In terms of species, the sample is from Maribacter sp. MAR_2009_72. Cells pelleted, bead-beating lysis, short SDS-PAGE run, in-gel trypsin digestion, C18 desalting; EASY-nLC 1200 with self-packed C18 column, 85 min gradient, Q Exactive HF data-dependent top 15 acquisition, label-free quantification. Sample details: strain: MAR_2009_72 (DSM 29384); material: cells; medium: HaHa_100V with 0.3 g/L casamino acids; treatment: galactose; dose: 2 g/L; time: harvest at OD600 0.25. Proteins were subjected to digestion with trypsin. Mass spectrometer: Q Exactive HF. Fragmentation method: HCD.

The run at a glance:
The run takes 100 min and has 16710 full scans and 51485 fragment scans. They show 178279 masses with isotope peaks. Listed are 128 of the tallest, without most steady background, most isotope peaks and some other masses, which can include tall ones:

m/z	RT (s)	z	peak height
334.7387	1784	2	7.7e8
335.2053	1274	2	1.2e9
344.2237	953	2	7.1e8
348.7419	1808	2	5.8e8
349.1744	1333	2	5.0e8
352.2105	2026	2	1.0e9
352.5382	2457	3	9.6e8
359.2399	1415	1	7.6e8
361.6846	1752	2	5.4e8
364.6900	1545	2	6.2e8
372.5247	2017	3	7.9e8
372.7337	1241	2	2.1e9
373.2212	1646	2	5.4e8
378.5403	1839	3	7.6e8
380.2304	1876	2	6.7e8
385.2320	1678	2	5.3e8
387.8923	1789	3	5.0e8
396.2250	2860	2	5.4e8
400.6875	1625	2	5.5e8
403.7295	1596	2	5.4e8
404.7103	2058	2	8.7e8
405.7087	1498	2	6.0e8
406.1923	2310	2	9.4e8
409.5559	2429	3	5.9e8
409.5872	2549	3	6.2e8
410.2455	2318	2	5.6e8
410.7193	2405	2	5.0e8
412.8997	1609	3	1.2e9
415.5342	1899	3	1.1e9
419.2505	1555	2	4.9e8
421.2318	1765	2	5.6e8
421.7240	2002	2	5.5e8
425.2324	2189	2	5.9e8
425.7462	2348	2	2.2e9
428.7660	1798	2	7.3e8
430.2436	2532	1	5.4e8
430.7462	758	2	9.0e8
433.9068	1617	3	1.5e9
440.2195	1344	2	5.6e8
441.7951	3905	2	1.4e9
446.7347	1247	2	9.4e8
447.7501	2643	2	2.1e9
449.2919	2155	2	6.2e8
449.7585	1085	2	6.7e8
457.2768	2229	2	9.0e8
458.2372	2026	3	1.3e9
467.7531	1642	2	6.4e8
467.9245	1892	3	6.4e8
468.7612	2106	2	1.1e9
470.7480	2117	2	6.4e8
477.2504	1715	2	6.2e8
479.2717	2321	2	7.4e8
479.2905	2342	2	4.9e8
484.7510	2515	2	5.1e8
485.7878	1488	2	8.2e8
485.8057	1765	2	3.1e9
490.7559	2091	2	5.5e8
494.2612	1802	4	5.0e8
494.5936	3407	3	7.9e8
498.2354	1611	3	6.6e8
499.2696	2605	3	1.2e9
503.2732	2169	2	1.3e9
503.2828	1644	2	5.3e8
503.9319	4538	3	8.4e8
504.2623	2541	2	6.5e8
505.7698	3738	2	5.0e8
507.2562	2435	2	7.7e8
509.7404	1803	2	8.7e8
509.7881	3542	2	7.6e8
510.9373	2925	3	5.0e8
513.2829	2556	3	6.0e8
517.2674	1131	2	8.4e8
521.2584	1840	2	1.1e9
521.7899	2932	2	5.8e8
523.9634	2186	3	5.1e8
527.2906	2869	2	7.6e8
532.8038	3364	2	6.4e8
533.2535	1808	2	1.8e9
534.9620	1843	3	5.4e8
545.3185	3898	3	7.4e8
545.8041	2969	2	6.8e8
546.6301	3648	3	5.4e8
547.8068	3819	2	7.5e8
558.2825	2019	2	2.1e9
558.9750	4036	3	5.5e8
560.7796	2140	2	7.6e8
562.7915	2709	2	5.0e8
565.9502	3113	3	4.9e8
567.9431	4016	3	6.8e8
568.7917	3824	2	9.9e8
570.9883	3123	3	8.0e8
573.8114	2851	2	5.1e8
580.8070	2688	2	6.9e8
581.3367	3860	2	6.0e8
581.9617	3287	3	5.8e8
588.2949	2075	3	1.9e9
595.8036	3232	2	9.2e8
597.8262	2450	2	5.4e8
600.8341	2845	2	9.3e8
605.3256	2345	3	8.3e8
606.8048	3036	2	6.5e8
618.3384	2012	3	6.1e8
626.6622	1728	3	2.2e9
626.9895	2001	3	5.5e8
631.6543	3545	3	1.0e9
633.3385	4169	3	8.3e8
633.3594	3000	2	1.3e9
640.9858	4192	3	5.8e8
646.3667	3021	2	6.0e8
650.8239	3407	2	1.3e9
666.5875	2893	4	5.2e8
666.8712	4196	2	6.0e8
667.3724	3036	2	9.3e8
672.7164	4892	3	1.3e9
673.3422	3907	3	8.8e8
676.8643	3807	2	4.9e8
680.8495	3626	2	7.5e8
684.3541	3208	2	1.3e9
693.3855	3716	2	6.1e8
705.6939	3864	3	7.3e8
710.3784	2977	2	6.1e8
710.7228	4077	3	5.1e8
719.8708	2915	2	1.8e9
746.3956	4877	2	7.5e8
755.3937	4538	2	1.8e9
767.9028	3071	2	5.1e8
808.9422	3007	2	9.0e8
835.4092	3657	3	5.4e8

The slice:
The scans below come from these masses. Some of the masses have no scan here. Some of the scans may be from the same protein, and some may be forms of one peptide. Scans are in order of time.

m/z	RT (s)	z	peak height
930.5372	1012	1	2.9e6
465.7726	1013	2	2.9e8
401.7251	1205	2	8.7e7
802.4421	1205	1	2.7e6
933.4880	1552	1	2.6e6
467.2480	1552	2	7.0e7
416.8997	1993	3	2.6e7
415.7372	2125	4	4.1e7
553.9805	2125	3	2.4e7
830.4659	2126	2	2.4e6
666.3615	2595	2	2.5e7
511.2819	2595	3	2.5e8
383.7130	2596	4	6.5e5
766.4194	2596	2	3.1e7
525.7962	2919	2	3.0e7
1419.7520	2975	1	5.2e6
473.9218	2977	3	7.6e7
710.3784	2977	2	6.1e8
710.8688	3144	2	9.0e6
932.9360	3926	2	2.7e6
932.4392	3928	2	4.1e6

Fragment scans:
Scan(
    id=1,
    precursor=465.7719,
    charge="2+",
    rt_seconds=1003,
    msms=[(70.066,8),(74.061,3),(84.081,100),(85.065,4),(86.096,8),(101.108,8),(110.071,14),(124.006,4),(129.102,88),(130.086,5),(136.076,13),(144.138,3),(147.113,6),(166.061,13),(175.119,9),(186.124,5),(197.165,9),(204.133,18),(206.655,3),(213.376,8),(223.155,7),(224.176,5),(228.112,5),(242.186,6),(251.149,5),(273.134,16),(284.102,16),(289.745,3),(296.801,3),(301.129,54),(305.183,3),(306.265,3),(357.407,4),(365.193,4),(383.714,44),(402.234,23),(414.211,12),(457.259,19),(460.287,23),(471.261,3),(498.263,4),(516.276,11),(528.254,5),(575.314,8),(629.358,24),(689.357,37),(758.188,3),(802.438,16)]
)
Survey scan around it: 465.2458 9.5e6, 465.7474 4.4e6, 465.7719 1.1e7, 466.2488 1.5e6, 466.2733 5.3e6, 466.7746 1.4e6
Sequences that fit:
#1 KLNDAITR 99%
Protein: Chemotaxis protein MotB (SAMN05192540_2766, A0A1H4R5U2, Maribacter dokdonensis)
Explained peaks:
74.06	immonium T
84.08	immonium K-NH3
86.10	immonium L/I
101.11	a(1)
175.12	y(1)
224.18	b(2)-H2O
242.19	b(2)
457.26	precursor-NH3++
460.29	y(4)
575.31	y(5)
689.36	y(6)
802.44	y(7)
Another precursor seems to contribute: YHINPTGK/2 at m/z 465.25, with y(1) 147.11, y(2) 204.13, b(2) 301.13, y(3) 305.18, y(4) 402.23, b(3) 414.21, y(5) 516.28, b(4) 528.25, y(6) 629.36

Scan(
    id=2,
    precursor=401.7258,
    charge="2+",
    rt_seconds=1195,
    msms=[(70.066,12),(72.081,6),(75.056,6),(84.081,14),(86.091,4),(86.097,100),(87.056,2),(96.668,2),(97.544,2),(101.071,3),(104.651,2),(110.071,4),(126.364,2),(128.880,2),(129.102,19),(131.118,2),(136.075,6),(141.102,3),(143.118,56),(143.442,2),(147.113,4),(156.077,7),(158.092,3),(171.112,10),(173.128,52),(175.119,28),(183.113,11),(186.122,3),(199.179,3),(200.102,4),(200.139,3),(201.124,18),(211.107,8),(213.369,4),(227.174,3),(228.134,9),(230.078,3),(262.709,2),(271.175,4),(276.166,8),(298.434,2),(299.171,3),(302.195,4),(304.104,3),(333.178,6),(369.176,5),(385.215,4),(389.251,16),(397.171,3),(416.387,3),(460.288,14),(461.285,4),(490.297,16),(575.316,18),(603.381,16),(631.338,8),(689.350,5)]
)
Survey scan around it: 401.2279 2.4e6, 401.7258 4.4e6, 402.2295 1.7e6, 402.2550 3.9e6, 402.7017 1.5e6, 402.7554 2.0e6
Relative to scan 1, the neutral mass is about 128.09 Da lighter. Recurring here: that scan's y(1), y(4), y(5) and y(6).
Sequences that fit:
#1 LNDAITR 98%
Protein: Chemotaxis protein MotB (SAMN05192540_2766, A0A1H4R5U2, Maribacter dokdonensis)
Explained peaks:
86.10	immonium L/I
87.06	immonium N
158.09	y(1)-NH3
175.12	y(1)
200.14	a(2)
211.11	b(2)-NH3
228.13	b(2)
276.17	y(2)
389.25	y(3)
397.17	b(4)-NH3
460.29	y(4)
575.32	y(5)
689.35	y(6)

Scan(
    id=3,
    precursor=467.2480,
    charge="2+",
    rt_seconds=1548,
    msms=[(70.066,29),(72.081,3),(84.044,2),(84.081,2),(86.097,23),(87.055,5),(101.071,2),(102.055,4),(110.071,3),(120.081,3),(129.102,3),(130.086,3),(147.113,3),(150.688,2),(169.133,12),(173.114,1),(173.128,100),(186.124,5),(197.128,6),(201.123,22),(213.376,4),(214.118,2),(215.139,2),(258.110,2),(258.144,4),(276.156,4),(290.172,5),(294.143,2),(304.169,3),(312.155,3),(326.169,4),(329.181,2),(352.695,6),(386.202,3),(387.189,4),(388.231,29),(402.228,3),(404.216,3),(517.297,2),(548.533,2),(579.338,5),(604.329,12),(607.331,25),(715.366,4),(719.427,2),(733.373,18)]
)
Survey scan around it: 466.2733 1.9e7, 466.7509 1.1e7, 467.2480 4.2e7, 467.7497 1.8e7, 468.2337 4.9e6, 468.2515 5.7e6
Sequences that fit:
#1 SLESLQEK 98%
Protein: Chemotaxis protein MotB (SAMN05192540_2766, A0A1H4R5U2, Maribacter dokdonensis)
Explained peaks:
84.04	immonium E-H2O
84.08	immonium K-NH3
86.10	immonium L/I
101.07	immonium Q
102.06	immonium E
129.10	y(1)-H2O
130.09	y(1)-NH3
147.11	y(1)
173.13	a(2)
201.12	b(2)
258.11	internal QE
258.14	y(2)-H2O
276.16	y(2)
312.16	b(3)-H2O
329.18	internal SLQ
386.20	y(3)-H2O
387.19	y(3)-NH3
404.22	y(3)
517.30	y(4)
604.33	y(5)
715.37	y(6)-H2O
733.37	y(6)

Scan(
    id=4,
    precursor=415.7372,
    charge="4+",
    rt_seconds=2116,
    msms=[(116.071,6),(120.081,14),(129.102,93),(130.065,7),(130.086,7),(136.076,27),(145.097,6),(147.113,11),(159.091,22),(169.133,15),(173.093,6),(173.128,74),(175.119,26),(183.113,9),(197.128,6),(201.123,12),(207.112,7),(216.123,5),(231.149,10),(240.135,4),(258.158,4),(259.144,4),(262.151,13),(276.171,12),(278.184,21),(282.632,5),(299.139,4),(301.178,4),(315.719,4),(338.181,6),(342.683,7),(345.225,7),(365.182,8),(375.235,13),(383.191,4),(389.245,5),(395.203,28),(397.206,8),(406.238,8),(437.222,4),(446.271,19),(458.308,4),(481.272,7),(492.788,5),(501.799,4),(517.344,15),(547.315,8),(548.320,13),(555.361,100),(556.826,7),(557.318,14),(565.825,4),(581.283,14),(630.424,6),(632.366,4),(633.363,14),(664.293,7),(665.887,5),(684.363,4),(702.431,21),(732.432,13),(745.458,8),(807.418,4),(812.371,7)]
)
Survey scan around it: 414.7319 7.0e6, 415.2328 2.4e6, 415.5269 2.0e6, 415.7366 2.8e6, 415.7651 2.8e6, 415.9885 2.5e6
Sequences that fit:
#1 SLESLQEKDLTIRK 99%
Protein: Chemotaxis protein MotB (SAMN05192540_2766, A0A1H4R5U2, Maribacter dokdonensis)
Explained peaks:
129.10	y(1)-H2O
130.09	y(1)-NH3
147.11	y(1)
173.13	a(2)
183.11	b(2)-H2O
201.12	b(2)
315.72	y(5)++
501.80	y(8)++
517.34	y(4)
556.83	y(9)-H2O++
557.32	y(9)-NH3++
565.83	y(9)++
630.42	y(5)
665.89	y(11)++
745.46	y(6)

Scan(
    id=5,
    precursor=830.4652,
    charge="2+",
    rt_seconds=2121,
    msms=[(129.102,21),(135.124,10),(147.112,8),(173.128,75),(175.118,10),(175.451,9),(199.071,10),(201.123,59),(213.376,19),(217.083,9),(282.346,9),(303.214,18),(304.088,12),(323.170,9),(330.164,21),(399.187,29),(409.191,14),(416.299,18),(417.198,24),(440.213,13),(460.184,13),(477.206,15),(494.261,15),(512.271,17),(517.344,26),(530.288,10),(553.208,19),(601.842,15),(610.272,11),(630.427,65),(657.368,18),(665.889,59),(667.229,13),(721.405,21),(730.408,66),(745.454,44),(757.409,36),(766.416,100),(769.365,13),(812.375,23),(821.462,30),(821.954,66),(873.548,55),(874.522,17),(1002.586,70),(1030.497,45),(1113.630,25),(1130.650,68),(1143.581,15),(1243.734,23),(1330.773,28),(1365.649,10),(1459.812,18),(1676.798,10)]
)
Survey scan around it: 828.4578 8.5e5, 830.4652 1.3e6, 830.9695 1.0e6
Same neutral mass as scan 4, at another charge and at about the same time. The peaks in common include that scan's b(2), y(1), y(4), y(5), y(6) and y(11)++.
Sequences that fit:
#1 SLESLQEKDLTIRK 99%
Protein: Chemotaxis protein MotB (SAMN05192540_2766, A0A1H4R5U2, Maribacter dokdonensis)
Explained peaks:
129.10	y(1)-H2O
147.11	y(1)
173.13	a(2)
199.07	internal ES-H2O
201.12	b(2)
217.08	internal ES
303.21	y(2)
330.16	b(3)
399.19	b(4)-H2O
416.30	y(3)
417.20	b(4)
512.27	b(5)-H2O
517.34	y(4)
530.29	b(5)
630.43	y(5)
657.37	y(11)-NH3++
665.89	y(11)++
721.41	y(12)-H2O++
730.41	y(12)++
745.45	y(6)
757.41	b(13)++
769.37	b(7)-H2O
821.46	precursor-H2O++
821.95	precursor-NH3++
873.55	y(7)
1002.59	y(8)
1030.50	b(9)
1113.63	y(9)-NH3
1130.65	y(9)
1143.58	b(10)
1243.73	y(10)
1330.77	y(11)
1459.81	y(12)

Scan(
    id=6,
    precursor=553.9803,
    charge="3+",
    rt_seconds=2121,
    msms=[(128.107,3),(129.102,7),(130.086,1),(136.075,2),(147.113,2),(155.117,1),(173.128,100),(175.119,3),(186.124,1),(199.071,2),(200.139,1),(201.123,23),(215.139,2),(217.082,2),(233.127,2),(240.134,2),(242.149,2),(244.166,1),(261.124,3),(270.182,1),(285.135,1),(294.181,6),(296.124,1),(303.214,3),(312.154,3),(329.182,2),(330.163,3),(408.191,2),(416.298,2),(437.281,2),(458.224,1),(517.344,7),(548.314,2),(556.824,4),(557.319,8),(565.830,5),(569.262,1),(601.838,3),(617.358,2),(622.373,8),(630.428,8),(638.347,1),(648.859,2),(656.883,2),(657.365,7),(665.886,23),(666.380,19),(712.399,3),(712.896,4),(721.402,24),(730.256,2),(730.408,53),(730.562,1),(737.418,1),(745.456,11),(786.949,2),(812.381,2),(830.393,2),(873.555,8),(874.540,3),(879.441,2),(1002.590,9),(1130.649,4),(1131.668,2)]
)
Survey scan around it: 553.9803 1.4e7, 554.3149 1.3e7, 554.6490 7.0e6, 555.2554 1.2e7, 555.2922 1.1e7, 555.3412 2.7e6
Same neutral mass as scan 4, in a different charge state and at about the same time. Recurring here: scan 4's b(2), y(1), y(4), y(5), y(6), y(9)++ and y(11)++.
Sequences that fit:
#1 SLESLQEKDLTIRK 99%
Protein: Chemotaxis protein MotB (SAMN05192540_2766, A0A1H4R5U2, Maribacter dokdonensis)
Explained peaks:
129.10	y(1)-H2O
130.09	y(1)-NH3
147.11	y(1)
173.13	a(2)
199.07	internal ES-H2O
200.14	y(3)-NH3++
201.12	b(2)
215.14	internal LT
217.08	internal ES
242.15	internal LQ
303.21	y(2)
312.15	b(3)-H2O
329.18	internal SLQ
330.16	b(3)
416.30	y(3)
437.28	y(7)++
458.22	internal ESLQ
517.34	y(4)
556.82	y(9)-H2O++
557.32	y(9)-NH3++
565.83	y(9)++
622.37	y(10)++
630.43	y(5)
656.88	y(11)-H2O++
665.89	y(11)++
721.40	y(12)-H2O++
730.41	y(12)++
745.46	y(6)
786.95	y(13)++
873.56	y(7)
1002.59	y(8)
1130.65	y(9)

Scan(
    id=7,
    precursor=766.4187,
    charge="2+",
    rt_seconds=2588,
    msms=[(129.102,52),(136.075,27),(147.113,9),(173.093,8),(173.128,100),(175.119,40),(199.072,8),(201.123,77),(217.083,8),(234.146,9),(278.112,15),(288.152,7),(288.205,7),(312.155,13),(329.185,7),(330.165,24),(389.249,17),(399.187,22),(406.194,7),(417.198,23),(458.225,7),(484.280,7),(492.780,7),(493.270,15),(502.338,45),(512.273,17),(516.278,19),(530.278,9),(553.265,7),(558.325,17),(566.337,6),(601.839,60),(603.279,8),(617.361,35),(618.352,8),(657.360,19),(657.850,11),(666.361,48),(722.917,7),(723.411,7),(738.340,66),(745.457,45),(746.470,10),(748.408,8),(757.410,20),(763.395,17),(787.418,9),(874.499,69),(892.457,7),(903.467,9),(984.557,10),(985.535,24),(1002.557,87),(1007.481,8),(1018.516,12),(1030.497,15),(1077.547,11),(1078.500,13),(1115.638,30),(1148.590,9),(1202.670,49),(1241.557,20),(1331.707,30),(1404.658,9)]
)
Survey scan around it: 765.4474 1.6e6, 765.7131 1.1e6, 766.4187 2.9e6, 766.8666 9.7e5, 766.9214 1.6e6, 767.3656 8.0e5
Relative to scan 5, this peptide measures about 128.09 Da lighter. Recurring here: scan 5's b(2), b(3), b(4), b(5) and b(9). Shifted by that mass: that scan's y(2) to 175.12 (y(1) here), y(3) to 288.21 (y(2) here), y(4) to 389.25 (y(3) here), y(5) to 502.34 (y(4) here), y(6) to 617.36 (y(5) here).
Sequences that fit:
#1 SLESLQEKDLTIR 99%
Protein: Chemotaxis protein MotB (SAMN05192540_2766, A0A1H4R5U2, Maribacter dokdonensis)
Explained peaks:
173.13	a(2)
175.12	y(1)
199.07	internal ES-H2O
201.12	b(2)
217.08	internal ES
288.21	y(2)
312.16	b(3)-H2O
330.17	b(3)
389.25	y(3)
399.19	b(4)-H2O
417.20	b(4)
458.23	internal ESLQ
492.78	y(8)-H2O++
493.27	y(8)-NH3++
502.34	y(4)
512.27	b(5)-H2O
530.28	b(5)
558.33	y(9)++
601.84	y(10)++
617.36	y(5)
657.36	y(11)-H2O++
657.85	y(11)-NH3++
666.36	y(11)++
745.46	y(6)
757.41	precursor-H2O++
874.50	y(7)
984.56	y(8)-H2O
985.54	y(8)-NH3
1002.56	y(8)
1030.50	b(9)
1115.64	y(9)
1202.67	y(10)
1331.71	y(11)
Another precursor seems to contribute: KYYADEPLFGDSK/2 at m/z 766.87, with y(1) 147.11, y(2) 234.15, y(4) 406.19, y(5) 553.27, y(7) 763.40, y(10) 1078.50

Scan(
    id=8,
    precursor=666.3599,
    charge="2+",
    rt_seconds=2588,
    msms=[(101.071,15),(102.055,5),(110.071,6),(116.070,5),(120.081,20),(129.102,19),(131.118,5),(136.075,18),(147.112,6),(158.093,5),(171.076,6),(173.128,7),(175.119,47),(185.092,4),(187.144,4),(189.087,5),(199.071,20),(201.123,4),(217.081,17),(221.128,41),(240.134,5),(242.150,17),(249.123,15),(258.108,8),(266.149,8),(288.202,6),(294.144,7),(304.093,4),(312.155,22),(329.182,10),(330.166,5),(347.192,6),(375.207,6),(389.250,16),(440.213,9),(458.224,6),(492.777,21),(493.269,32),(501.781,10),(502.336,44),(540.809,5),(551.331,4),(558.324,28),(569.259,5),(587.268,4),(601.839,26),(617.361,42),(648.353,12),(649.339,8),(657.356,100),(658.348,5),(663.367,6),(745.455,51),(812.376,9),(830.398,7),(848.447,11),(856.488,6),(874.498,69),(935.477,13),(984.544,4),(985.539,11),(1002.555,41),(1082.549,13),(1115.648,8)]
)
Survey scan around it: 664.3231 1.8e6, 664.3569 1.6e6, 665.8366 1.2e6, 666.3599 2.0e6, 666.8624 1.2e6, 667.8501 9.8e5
Against scan 7, the neutral mass is about 200.12 Da lighter. The two peak together, so the shorter may have broken off the longer in the ion source. The peaks in common include that scan's y(4), y(5), y(6), y(7), y(8), y(9), y(9)++ and y(10)++. Moved by the same mass: that scan's b(4) to 217.08 (b(2) here), b(5) to 330.17 (b(3) here).
Sequences that fit:
#1 ESLQEKDLTIR 99%
Protein: Chemotaxis protein MotB (SAMN05192540_2766, A0A1H4R5U2, Maribacter dokdonensis)
Explained peaks:
101.07	immonium Q
102.06	a(1)
158.09	y(1)-NH3
173.13	internal SL-CO
175.12	y(1)
189.09	a(2)
199.07	b(2)-H2O
201.12	internal SL
217.08	b(2)
242.15	internal LQ
258.11	internal QE
288.20	y(2)
312.16	b(3)-H2O
329.18	internal SLQ
330.17	b(3)
389.25	y(3)
440.21	b(4)-H2O
458.22	b(4)
492.78	y(8)-H2O++
493.27	y(8)-NH3++
501.78	y(8)++
502.34	y(4)
558.32	y(9)++
569.26	b(5)-H2O
587.27	b(5)
601.84	y(10)++
617.36	y(5)
657.36	precursor-H2O++
745.46	y(6)
812.38	b(7)-H2O
856.49	y(7)-H2O
874.50	y(7)
984.54	y(8)-H2O
985.54	y(8)-NH3
1002.56	y(8)
1115.65	y(9)

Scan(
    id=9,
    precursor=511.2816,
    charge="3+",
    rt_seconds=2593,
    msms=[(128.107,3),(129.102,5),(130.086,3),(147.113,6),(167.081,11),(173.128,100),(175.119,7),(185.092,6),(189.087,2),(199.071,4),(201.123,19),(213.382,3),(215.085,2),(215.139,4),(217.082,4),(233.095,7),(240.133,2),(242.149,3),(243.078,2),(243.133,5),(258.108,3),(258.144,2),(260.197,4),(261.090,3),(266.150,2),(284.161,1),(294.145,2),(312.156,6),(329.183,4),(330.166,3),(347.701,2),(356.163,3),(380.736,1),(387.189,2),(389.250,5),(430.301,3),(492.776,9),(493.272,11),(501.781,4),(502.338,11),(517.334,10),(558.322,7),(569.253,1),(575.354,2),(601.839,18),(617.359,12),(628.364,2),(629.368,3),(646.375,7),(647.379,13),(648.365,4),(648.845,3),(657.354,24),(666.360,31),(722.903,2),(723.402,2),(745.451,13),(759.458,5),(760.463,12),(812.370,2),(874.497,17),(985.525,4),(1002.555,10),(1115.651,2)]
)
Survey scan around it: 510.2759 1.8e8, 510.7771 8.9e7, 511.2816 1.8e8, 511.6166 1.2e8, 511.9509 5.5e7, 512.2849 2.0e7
Same neutral mass as scan 7, in a different charge state and at about the same time. Recurring here: that scan's y(4), y(5), y(6), y(7), y(8), y(9)++, y(10)++ and y(11)++.
Sequences that fit:
#1 SLESLQEKDLTIR 99%
Protein: Chemotaxis protein MotB (SAMN05192540_2766, A0A1H4R5U2, Maribacter dokdonensis)
Explained peaks:
173.13	a(2)
175.12	y(1)
189.09	internal ES-CO
199.07	internal ES-H2O
201.12	b(2)
215.14	internal LT
217.08	internal ES
240.13	internal EK-H2O
242.15	internal LQ
243.13	internal LE
258.11	internal QE
258.14	internal EK
312.16	b(3)-H2O
329.18	internal SLQ
330.17	b(3)
389.25	y(3)
492.78	y(8)-H2O++
493.27	y(8)-NH3++
501.78	y(8)++
502.34	y(4)
558.32	y(9)++
601.84	y(10)++
617.36	y(5)
657.35	y(11)-H2O++
666.36	y(11)++
722.90	y(12)++
723.40	y(12)++ isotope
745.45	y(6)
874.50	y(7)
985.53	y(8)-NH3
1002.56	y(8)

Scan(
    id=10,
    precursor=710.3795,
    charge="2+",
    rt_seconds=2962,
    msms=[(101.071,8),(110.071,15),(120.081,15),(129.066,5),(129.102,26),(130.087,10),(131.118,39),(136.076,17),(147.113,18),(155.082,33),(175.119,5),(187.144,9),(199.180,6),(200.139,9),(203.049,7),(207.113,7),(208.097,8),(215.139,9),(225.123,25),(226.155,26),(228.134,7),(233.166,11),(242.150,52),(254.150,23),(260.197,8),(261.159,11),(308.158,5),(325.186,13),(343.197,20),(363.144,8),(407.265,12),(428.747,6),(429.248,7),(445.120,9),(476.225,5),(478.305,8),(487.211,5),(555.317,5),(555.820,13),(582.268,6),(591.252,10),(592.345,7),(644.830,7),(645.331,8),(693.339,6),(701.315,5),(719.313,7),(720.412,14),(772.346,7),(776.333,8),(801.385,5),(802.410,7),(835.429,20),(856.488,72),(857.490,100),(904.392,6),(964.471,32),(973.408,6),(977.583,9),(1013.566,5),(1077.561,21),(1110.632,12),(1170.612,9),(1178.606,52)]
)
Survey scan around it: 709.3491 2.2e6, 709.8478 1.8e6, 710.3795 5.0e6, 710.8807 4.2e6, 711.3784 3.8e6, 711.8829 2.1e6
Sequences that fit:
#1 LQTLEDQNAFLK 99%
Protein: Chemotaxis protein MotB (SAMN05192540_2766, A0A1H4R5U2, Maribacter dokdonensis)
Explained peaks:
101.07	immonium Q
120.08	immonium F
129.10	y(1)-H2O
130.09	y(1)-NH3
147.11	y(1)
225.12	b(2)-NH3
242.15	b(2)
260.20	y(2)
325.19	b(3)-H2O
343.20	b(3)
407.27	y(3)
478.31	y(4)
592.35	y(5)
644.83	y(11)-H2O++
645.33	y(11)-H2O++ isotope
720.41	y(6)
835.43	y(7)
964.47	y(8)
1077.56	y(9)
1178.61	y(10)

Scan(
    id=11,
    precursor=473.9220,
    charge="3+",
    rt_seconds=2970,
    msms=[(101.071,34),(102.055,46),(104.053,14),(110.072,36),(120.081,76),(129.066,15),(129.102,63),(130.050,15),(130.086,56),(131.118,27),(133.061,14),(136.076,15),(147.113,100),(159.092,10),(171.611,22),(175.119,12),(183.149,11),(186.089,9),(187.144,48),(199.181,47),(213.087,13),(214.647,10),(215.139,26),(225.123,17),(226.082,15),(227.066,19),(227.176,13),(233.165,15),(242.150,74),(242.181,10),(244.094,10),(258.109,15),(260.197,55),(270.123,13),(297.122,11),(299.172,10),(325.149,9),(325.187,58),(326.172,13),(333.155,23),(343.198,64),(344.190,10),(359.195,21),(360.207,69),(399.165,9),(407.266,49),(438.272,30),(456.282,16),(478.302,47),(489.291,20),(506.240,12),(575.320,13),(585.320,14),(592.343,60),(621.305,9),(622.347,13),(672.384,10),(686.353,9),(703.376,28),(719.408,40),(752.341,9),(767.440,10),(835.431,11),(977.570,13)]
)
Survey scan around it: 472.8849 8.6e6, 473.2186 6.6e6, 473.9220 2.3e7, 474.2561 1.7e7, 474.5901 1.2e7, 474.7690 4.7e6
The same neutral mass as scan 10, in a different charge state and at about the same time. Recurring here: scan 10's b(2), b(3), y(1), y(2), y(3), y(4), y(5) and y(7).
Sequences that fit:
#1 LQTLEDQNAFLK 99%
Protein: Chemotaxis protein MotB (SAMN05192540_2766, A0A1H4R5U2, Maribacter dokdonensis)
Explained peaks:
101.07	immonium Q
102.06	immonium E
120.08	immonium F
129.10	y(1)-H2O
130.09	y(1)-NH3
147.11	y(1)
186.09	internal NA
187.14	internal TL-CO
215.14	internal TL
225.12	b(2)-NH3
242.15	b(2)
244.09	internal DQ
260.20	y(2)
325.19	b(3)-H2O
326.17	b(3)-NH3
333.16	internal NAF
343.20	b(3)
407.27	y(3)
438.27	b(4)-H2O
456.28	b(4)
478.30	y(4)
575.32	y(5)-NH3
585.32	b(5)
592.34	y(5)
703.38	y(6)-NH3
835.43	y(7)

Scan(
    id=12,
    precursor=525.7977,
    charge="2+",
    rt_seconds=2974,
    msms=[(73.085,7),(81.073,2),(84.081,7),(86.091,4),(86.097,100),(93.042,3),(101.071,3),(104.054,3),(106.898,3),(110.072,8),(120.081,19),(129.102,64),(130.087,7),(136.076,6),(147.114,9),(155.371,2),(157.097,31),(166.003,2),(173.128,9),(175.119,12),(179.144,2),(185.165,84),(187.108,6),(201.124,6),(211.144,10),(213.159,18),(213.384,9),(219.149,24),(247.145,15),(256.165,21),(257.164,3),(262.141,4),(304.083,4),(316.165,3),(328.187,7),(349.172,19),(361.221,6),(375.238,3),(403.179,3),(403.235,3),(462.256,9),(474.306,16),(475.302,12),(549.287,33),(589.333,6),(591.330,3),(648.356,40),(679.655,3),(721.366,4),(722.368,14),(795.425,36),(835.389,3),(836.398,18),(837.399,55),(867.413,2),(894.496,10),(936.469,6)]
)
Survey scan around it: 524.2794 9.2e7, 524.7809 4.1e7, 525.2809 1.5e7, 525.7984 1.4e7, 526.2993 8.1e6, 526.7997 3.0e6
Sequences that fit:
#1 GVVFVSISDK 99%
Protein: Chemotaxis protein MotB (SAMN05192540_2766, A0A1H4R5U2, Maribacter dokdonensis)
Explained peaks:
84.08	immonium K-NH3
86.10	immonium L/I
120.08	immonium F
129.10	a(2)
130.09	y(1)-NH3
147.11	y(1)
157.10	b(2)
173.13	internal SI-CO
187.11	internal VS
201.12	internal SI
219.15	internal VF-CO
247.15	internal VF
256.17	b(3)
262.14	y(2)
316.17	y(6)-NH3++
349.17	y(3)
375.24	a(4)
403.24	b(4)
462.26	y(4)
549.29	y(5)
589.33	b(6)
648.36	y(6)
795.43	y(7)
894.50	y(8)

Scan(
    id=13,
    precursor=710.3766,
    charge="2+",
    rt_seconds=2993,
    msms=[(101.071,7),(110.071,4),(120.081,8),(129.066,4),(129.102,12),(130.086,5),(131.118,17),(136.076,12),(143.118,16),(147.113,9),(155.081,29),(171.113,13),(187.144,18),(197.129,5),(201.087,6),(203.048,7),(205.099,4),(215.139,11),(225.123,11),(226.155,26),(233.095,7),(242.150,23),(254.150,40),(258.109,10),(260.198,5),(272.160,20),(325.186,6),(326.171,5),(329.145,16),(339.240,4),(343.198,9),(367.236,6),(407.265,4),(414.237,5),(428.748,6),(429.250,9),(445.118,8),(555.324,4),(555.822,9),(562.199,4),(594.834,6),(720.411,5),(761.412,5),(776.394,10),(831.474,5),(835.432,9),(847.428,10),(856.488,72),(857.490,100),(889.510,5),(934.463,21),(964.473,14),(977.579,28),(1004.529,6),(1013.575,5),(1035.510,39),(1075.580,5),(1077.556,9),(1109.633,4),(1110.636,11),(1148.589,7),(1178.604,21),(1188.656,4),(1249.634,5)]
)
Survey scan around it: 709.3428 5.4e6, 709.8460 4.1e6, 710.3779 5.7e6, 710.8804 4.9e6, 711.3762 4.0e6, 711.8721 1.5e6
Same neutral mass as scan 11, in a different charge state and at about the same time. Recurring here: scan 11's b(2), b(3), y(1), y(2), y(3) and y(7).
Sequences that fit:
#1 LQTLEDQNAFLK 99%
Protein: Chemotaxis protein MotB (SAMN05192540_2766, A0A1H4R5U2, Maribacter dokdonensis)
Explained peaks:
101.07	immonium Q
120.08	immonium F
129.10	y(1)-H2O
130.09	y(1)-NH3
147.11	y(1)
225.12	b(2)-NH3
242.15	b(2)
260.20	y(2)
325.19	b(3)-H2O
326.17	b(3)-NH3
343.20	b(3)
407.27	y(3)
835.43	y(7)
964.47	y(8)
1077.56	y(9)
1178.60	y(10)

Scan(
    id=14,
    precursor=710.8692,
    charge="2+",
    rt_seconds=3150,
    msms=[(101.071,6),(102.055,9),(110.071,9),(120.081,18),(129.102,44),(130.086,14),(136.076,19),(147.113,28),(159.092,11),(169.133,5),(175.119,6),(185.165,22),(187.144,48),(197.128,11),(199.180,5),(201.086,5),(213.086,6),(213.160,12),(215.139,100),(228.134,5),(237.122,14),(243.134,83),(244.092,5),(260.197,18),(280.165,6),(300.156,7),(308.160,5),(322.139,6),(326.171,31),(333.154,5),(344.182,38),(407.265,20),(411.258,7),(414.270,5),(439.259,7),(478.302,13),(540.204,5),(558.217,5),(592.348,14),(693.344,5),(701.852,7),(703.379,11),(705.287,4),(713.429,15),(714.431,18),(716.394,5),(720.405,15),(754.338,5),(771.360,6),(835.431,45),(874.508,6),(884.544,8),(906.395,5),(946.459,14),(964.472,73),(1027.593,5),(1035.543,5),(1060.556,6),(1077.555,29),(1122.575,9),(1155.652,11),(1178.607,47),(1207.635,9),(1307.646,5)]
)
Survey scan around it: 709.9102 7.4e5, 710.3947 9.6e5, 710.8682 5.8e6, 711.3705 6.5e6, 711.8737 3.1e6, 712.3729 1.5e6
Compared with scan 10, the neutral mass is about 0.98 Da heavier. Recurring here: that scan's y(3), y(4), y(5), y(6), y(7), y(8), y(9) and y(10). Shifted by that mass: scan 10's b(2) to 243.13, b(3) to 344.18.
Sequences that fit:
#1 LQ[Deamidated]TLEDQNAFLK 99%
Protein: Chemotaxis protein MotB (SAMN05192540_2766, A0A1H4R5U2, Maribacter dokdonensis)
Explained peaks:
101.07	immonium Q
102.06	immonium E
120.08	immonium F
129.10	y(1)-H2O
130.09	y(1)-NH3
147.11	y(1)
215.14	a(2)
243.13	b(2)
244.09	internal DQ
260.20	y(2)
326.17	b(3)-H2O
333.15	internal NAF
344.18	b(3)
407.27	y(3)
439.26	b(4)-H2O
478.30	y(4)
592.35	y(5)
703.38	y(6)-NH3
720.41	y(6)
835.43	y(7)
946.46	y(8)-H2O
964.47	y(8)
1077.56	y(9)
1178.61	y(10)
1307.65	y(11)

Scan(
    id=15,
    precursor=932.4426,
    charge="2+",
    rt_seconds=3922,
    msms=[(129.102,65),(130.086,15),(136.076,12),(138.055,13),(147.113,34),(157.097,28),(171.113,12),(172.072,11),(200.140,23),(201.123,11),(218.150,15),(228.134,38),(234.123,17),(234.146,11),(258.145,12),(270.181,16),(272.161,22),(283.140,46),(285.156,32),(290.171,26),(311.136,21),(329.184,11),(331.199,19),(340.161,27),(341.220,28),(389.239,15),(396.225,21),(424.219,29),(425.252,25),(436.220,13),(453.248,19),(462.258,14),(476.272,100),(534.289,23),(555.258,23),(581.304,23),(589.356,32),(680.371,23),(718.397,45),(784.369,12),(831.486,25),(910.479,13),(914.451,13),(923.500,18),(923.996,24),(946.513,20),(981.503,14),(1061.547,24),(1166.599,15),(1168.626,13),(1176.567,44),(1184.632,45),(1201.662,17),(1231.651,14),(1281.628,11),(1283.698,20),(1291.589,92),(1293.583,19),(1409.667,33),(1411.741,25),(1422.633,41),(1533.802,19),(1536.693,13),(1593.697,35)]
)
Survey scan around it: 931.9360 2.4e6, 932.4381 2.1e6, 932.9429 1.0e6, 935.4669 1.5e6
Sequences that fit:
#1 GVLGNMDDEDIEISVEK selected as M+1 98%
Protein: Chemotaxis protein MotB (SAMN05192540_2766, A0A1H4R5U2, Maribacter dokdonensis)
Explained peaks:
129.10	a(2)
130.09	y(1)-NH3
147.11	y(1)
157.10	b(2)
258.15	y(2)-H2O
270.18	b(3)
285.16	internal LGN
424.22	b(5)-NH3
462.26	y(4)
555.26	b(6)-NH3
1061.55	y(9)
1176.57	y(10)
1291.59	y(11)
1422.63	y(12)
1536.69	y(13)
1593.70	y(14)

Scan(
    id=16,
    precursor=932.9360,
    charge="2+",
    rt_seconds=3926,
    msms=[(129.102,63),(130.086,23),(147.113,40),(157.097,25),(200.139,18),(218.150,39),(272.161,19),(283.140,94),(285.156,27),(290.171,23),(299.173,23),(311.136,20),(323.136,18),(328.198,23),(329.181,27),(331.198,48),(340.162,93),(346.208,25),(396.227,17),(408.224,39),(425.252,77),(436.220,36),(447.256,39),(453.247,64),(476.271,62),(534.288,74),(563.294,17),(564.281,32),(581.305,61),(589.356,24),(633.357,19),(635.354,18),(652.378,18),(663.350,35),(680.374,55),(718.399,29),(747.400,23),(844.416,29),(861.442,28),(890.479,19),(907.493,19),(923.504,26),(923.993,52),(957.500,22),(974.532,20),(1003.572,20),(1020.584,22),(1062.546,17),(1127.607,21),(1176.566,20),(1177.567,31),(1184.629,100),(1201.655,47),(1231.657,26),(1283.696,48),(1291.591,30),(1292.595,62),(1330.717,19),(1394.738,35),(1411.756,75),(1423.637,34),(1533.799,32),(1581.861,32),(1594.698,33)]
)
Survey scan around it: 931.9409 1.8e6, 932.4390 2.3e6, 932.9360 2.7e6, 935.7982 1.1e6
Sequences that fit:
#1 GVLGN[Deamidated]MDDEDIEISVEK selected as M+1 55%
#2 GVLGNMDDEDIEISVEK selected as M+2 15%
#3 something unlisted 30%
Protein: Chemotaxis protein MotB (SAMN05192540_2766, A0A1H4R5U2, Maribacter dokdonensis), if the peptide is right
Explained peaks for the first candidate:
129.10	a(2)
130.09	y(1)-NH3
147.11	y(1)
157.10	b(2)
1176.57	y(10)
1177.57	y(10) isotope
1291.59	y(11)
1292.60	y(11) isotope

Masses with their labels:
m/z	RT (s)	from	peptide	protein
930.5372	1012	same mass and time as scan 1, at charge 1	KLNDAITR	Chemotaxis protein MotB (A0A1H4R5U2)
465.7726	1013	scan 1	KLNDAITR	Chemotaxis protein MotB (A0A1H4R5U2)
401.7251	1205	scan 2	LNDAITR	Chemotaxis protein MotB (A0A1H4R5U2)
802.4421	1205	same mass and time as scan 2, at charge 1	LNDAITR	Chemotaxis protein MotB (A0A1H4R5U2)
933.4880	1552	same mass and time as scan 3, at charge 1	SLESLQEK	Chemotaxis protein MotB (A0A1H4R5U2)
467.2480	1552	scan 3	SLESLQEK	Chemotaxis protein MotB (A0A1H4R5U2)
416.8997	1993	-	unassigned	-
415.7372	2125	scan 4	SLESLQEKDLTIRK	Chemotaxis protein MotB (A0A1H4R5U2)
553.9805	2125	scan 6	SLESLQEKDLTIRK	Chemotaxis protein MotB (A0A1H4R5U2)
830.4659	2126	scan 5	SLESLQEKDLTIRK	Chemotaxis protein MotB (A0A1H4R5U2)
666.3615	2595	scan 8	ESLQEKDLTIR	Chemotaxis protein MotB (A0A1H4R5U2)
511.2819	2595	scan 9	SLESLQEKDLTIR	Chemotaxis protein MotB (A0A1H4R5U2)
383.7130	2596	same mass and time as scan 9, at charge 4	SLESLQEKDLTIR	Chemotaxis protein MotB (A0A1H4R5U2)
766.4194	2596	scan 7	SLESLQEKDLTIR	Chemotaxis protein MotB (A0A1H4R5U2)
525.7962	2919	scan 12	GVVFVSISDK	Chemotaxis protein MotB (A0A1H4R5U2)
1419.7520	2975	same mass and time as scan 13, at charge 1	LQTLEDQNAFLK	Chemotaxis protein MotB (A0A1H4R5U2)
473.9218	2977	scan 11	LQTLEDQNAFLK	Chemotaxis protein MotB (A0A1H4R5U2)
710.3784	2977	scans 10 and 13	LQTLEDQNAFLK	Chemotaxis protein MotB (A0A1H4R5U2)
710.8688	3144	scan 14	LQ[Deamidated]TLEDQNAFLK	Chemotaxis protein MotB (A0A1H4R5U2)
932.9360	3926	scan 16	GVLGN[Deamidated]MDDEDIEISVEK selected as M+1 (uncertain)	Chemotaxis protein MotB (A0A1H4R5U2), if the peptide is right
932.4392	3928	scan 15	GVLGNMDDEDIEISVEK selected as M+1	Chemotaxis protein MotB (A0A1H4R5U2)

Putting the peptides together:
- Scans 1, 2, 3, 4, 5, 6, 7, 8, 9, 10, 11, 12, 13, 14 and 15: 9 peptides of Chemotaxis protein MotB (SAMN05192540_2766, A0A1H4R5U2, Maribacter dokdonensis). These scans cover residues 59-70, 97-117 and 131-157 of its 284 residues. Scan 16 may belong here too.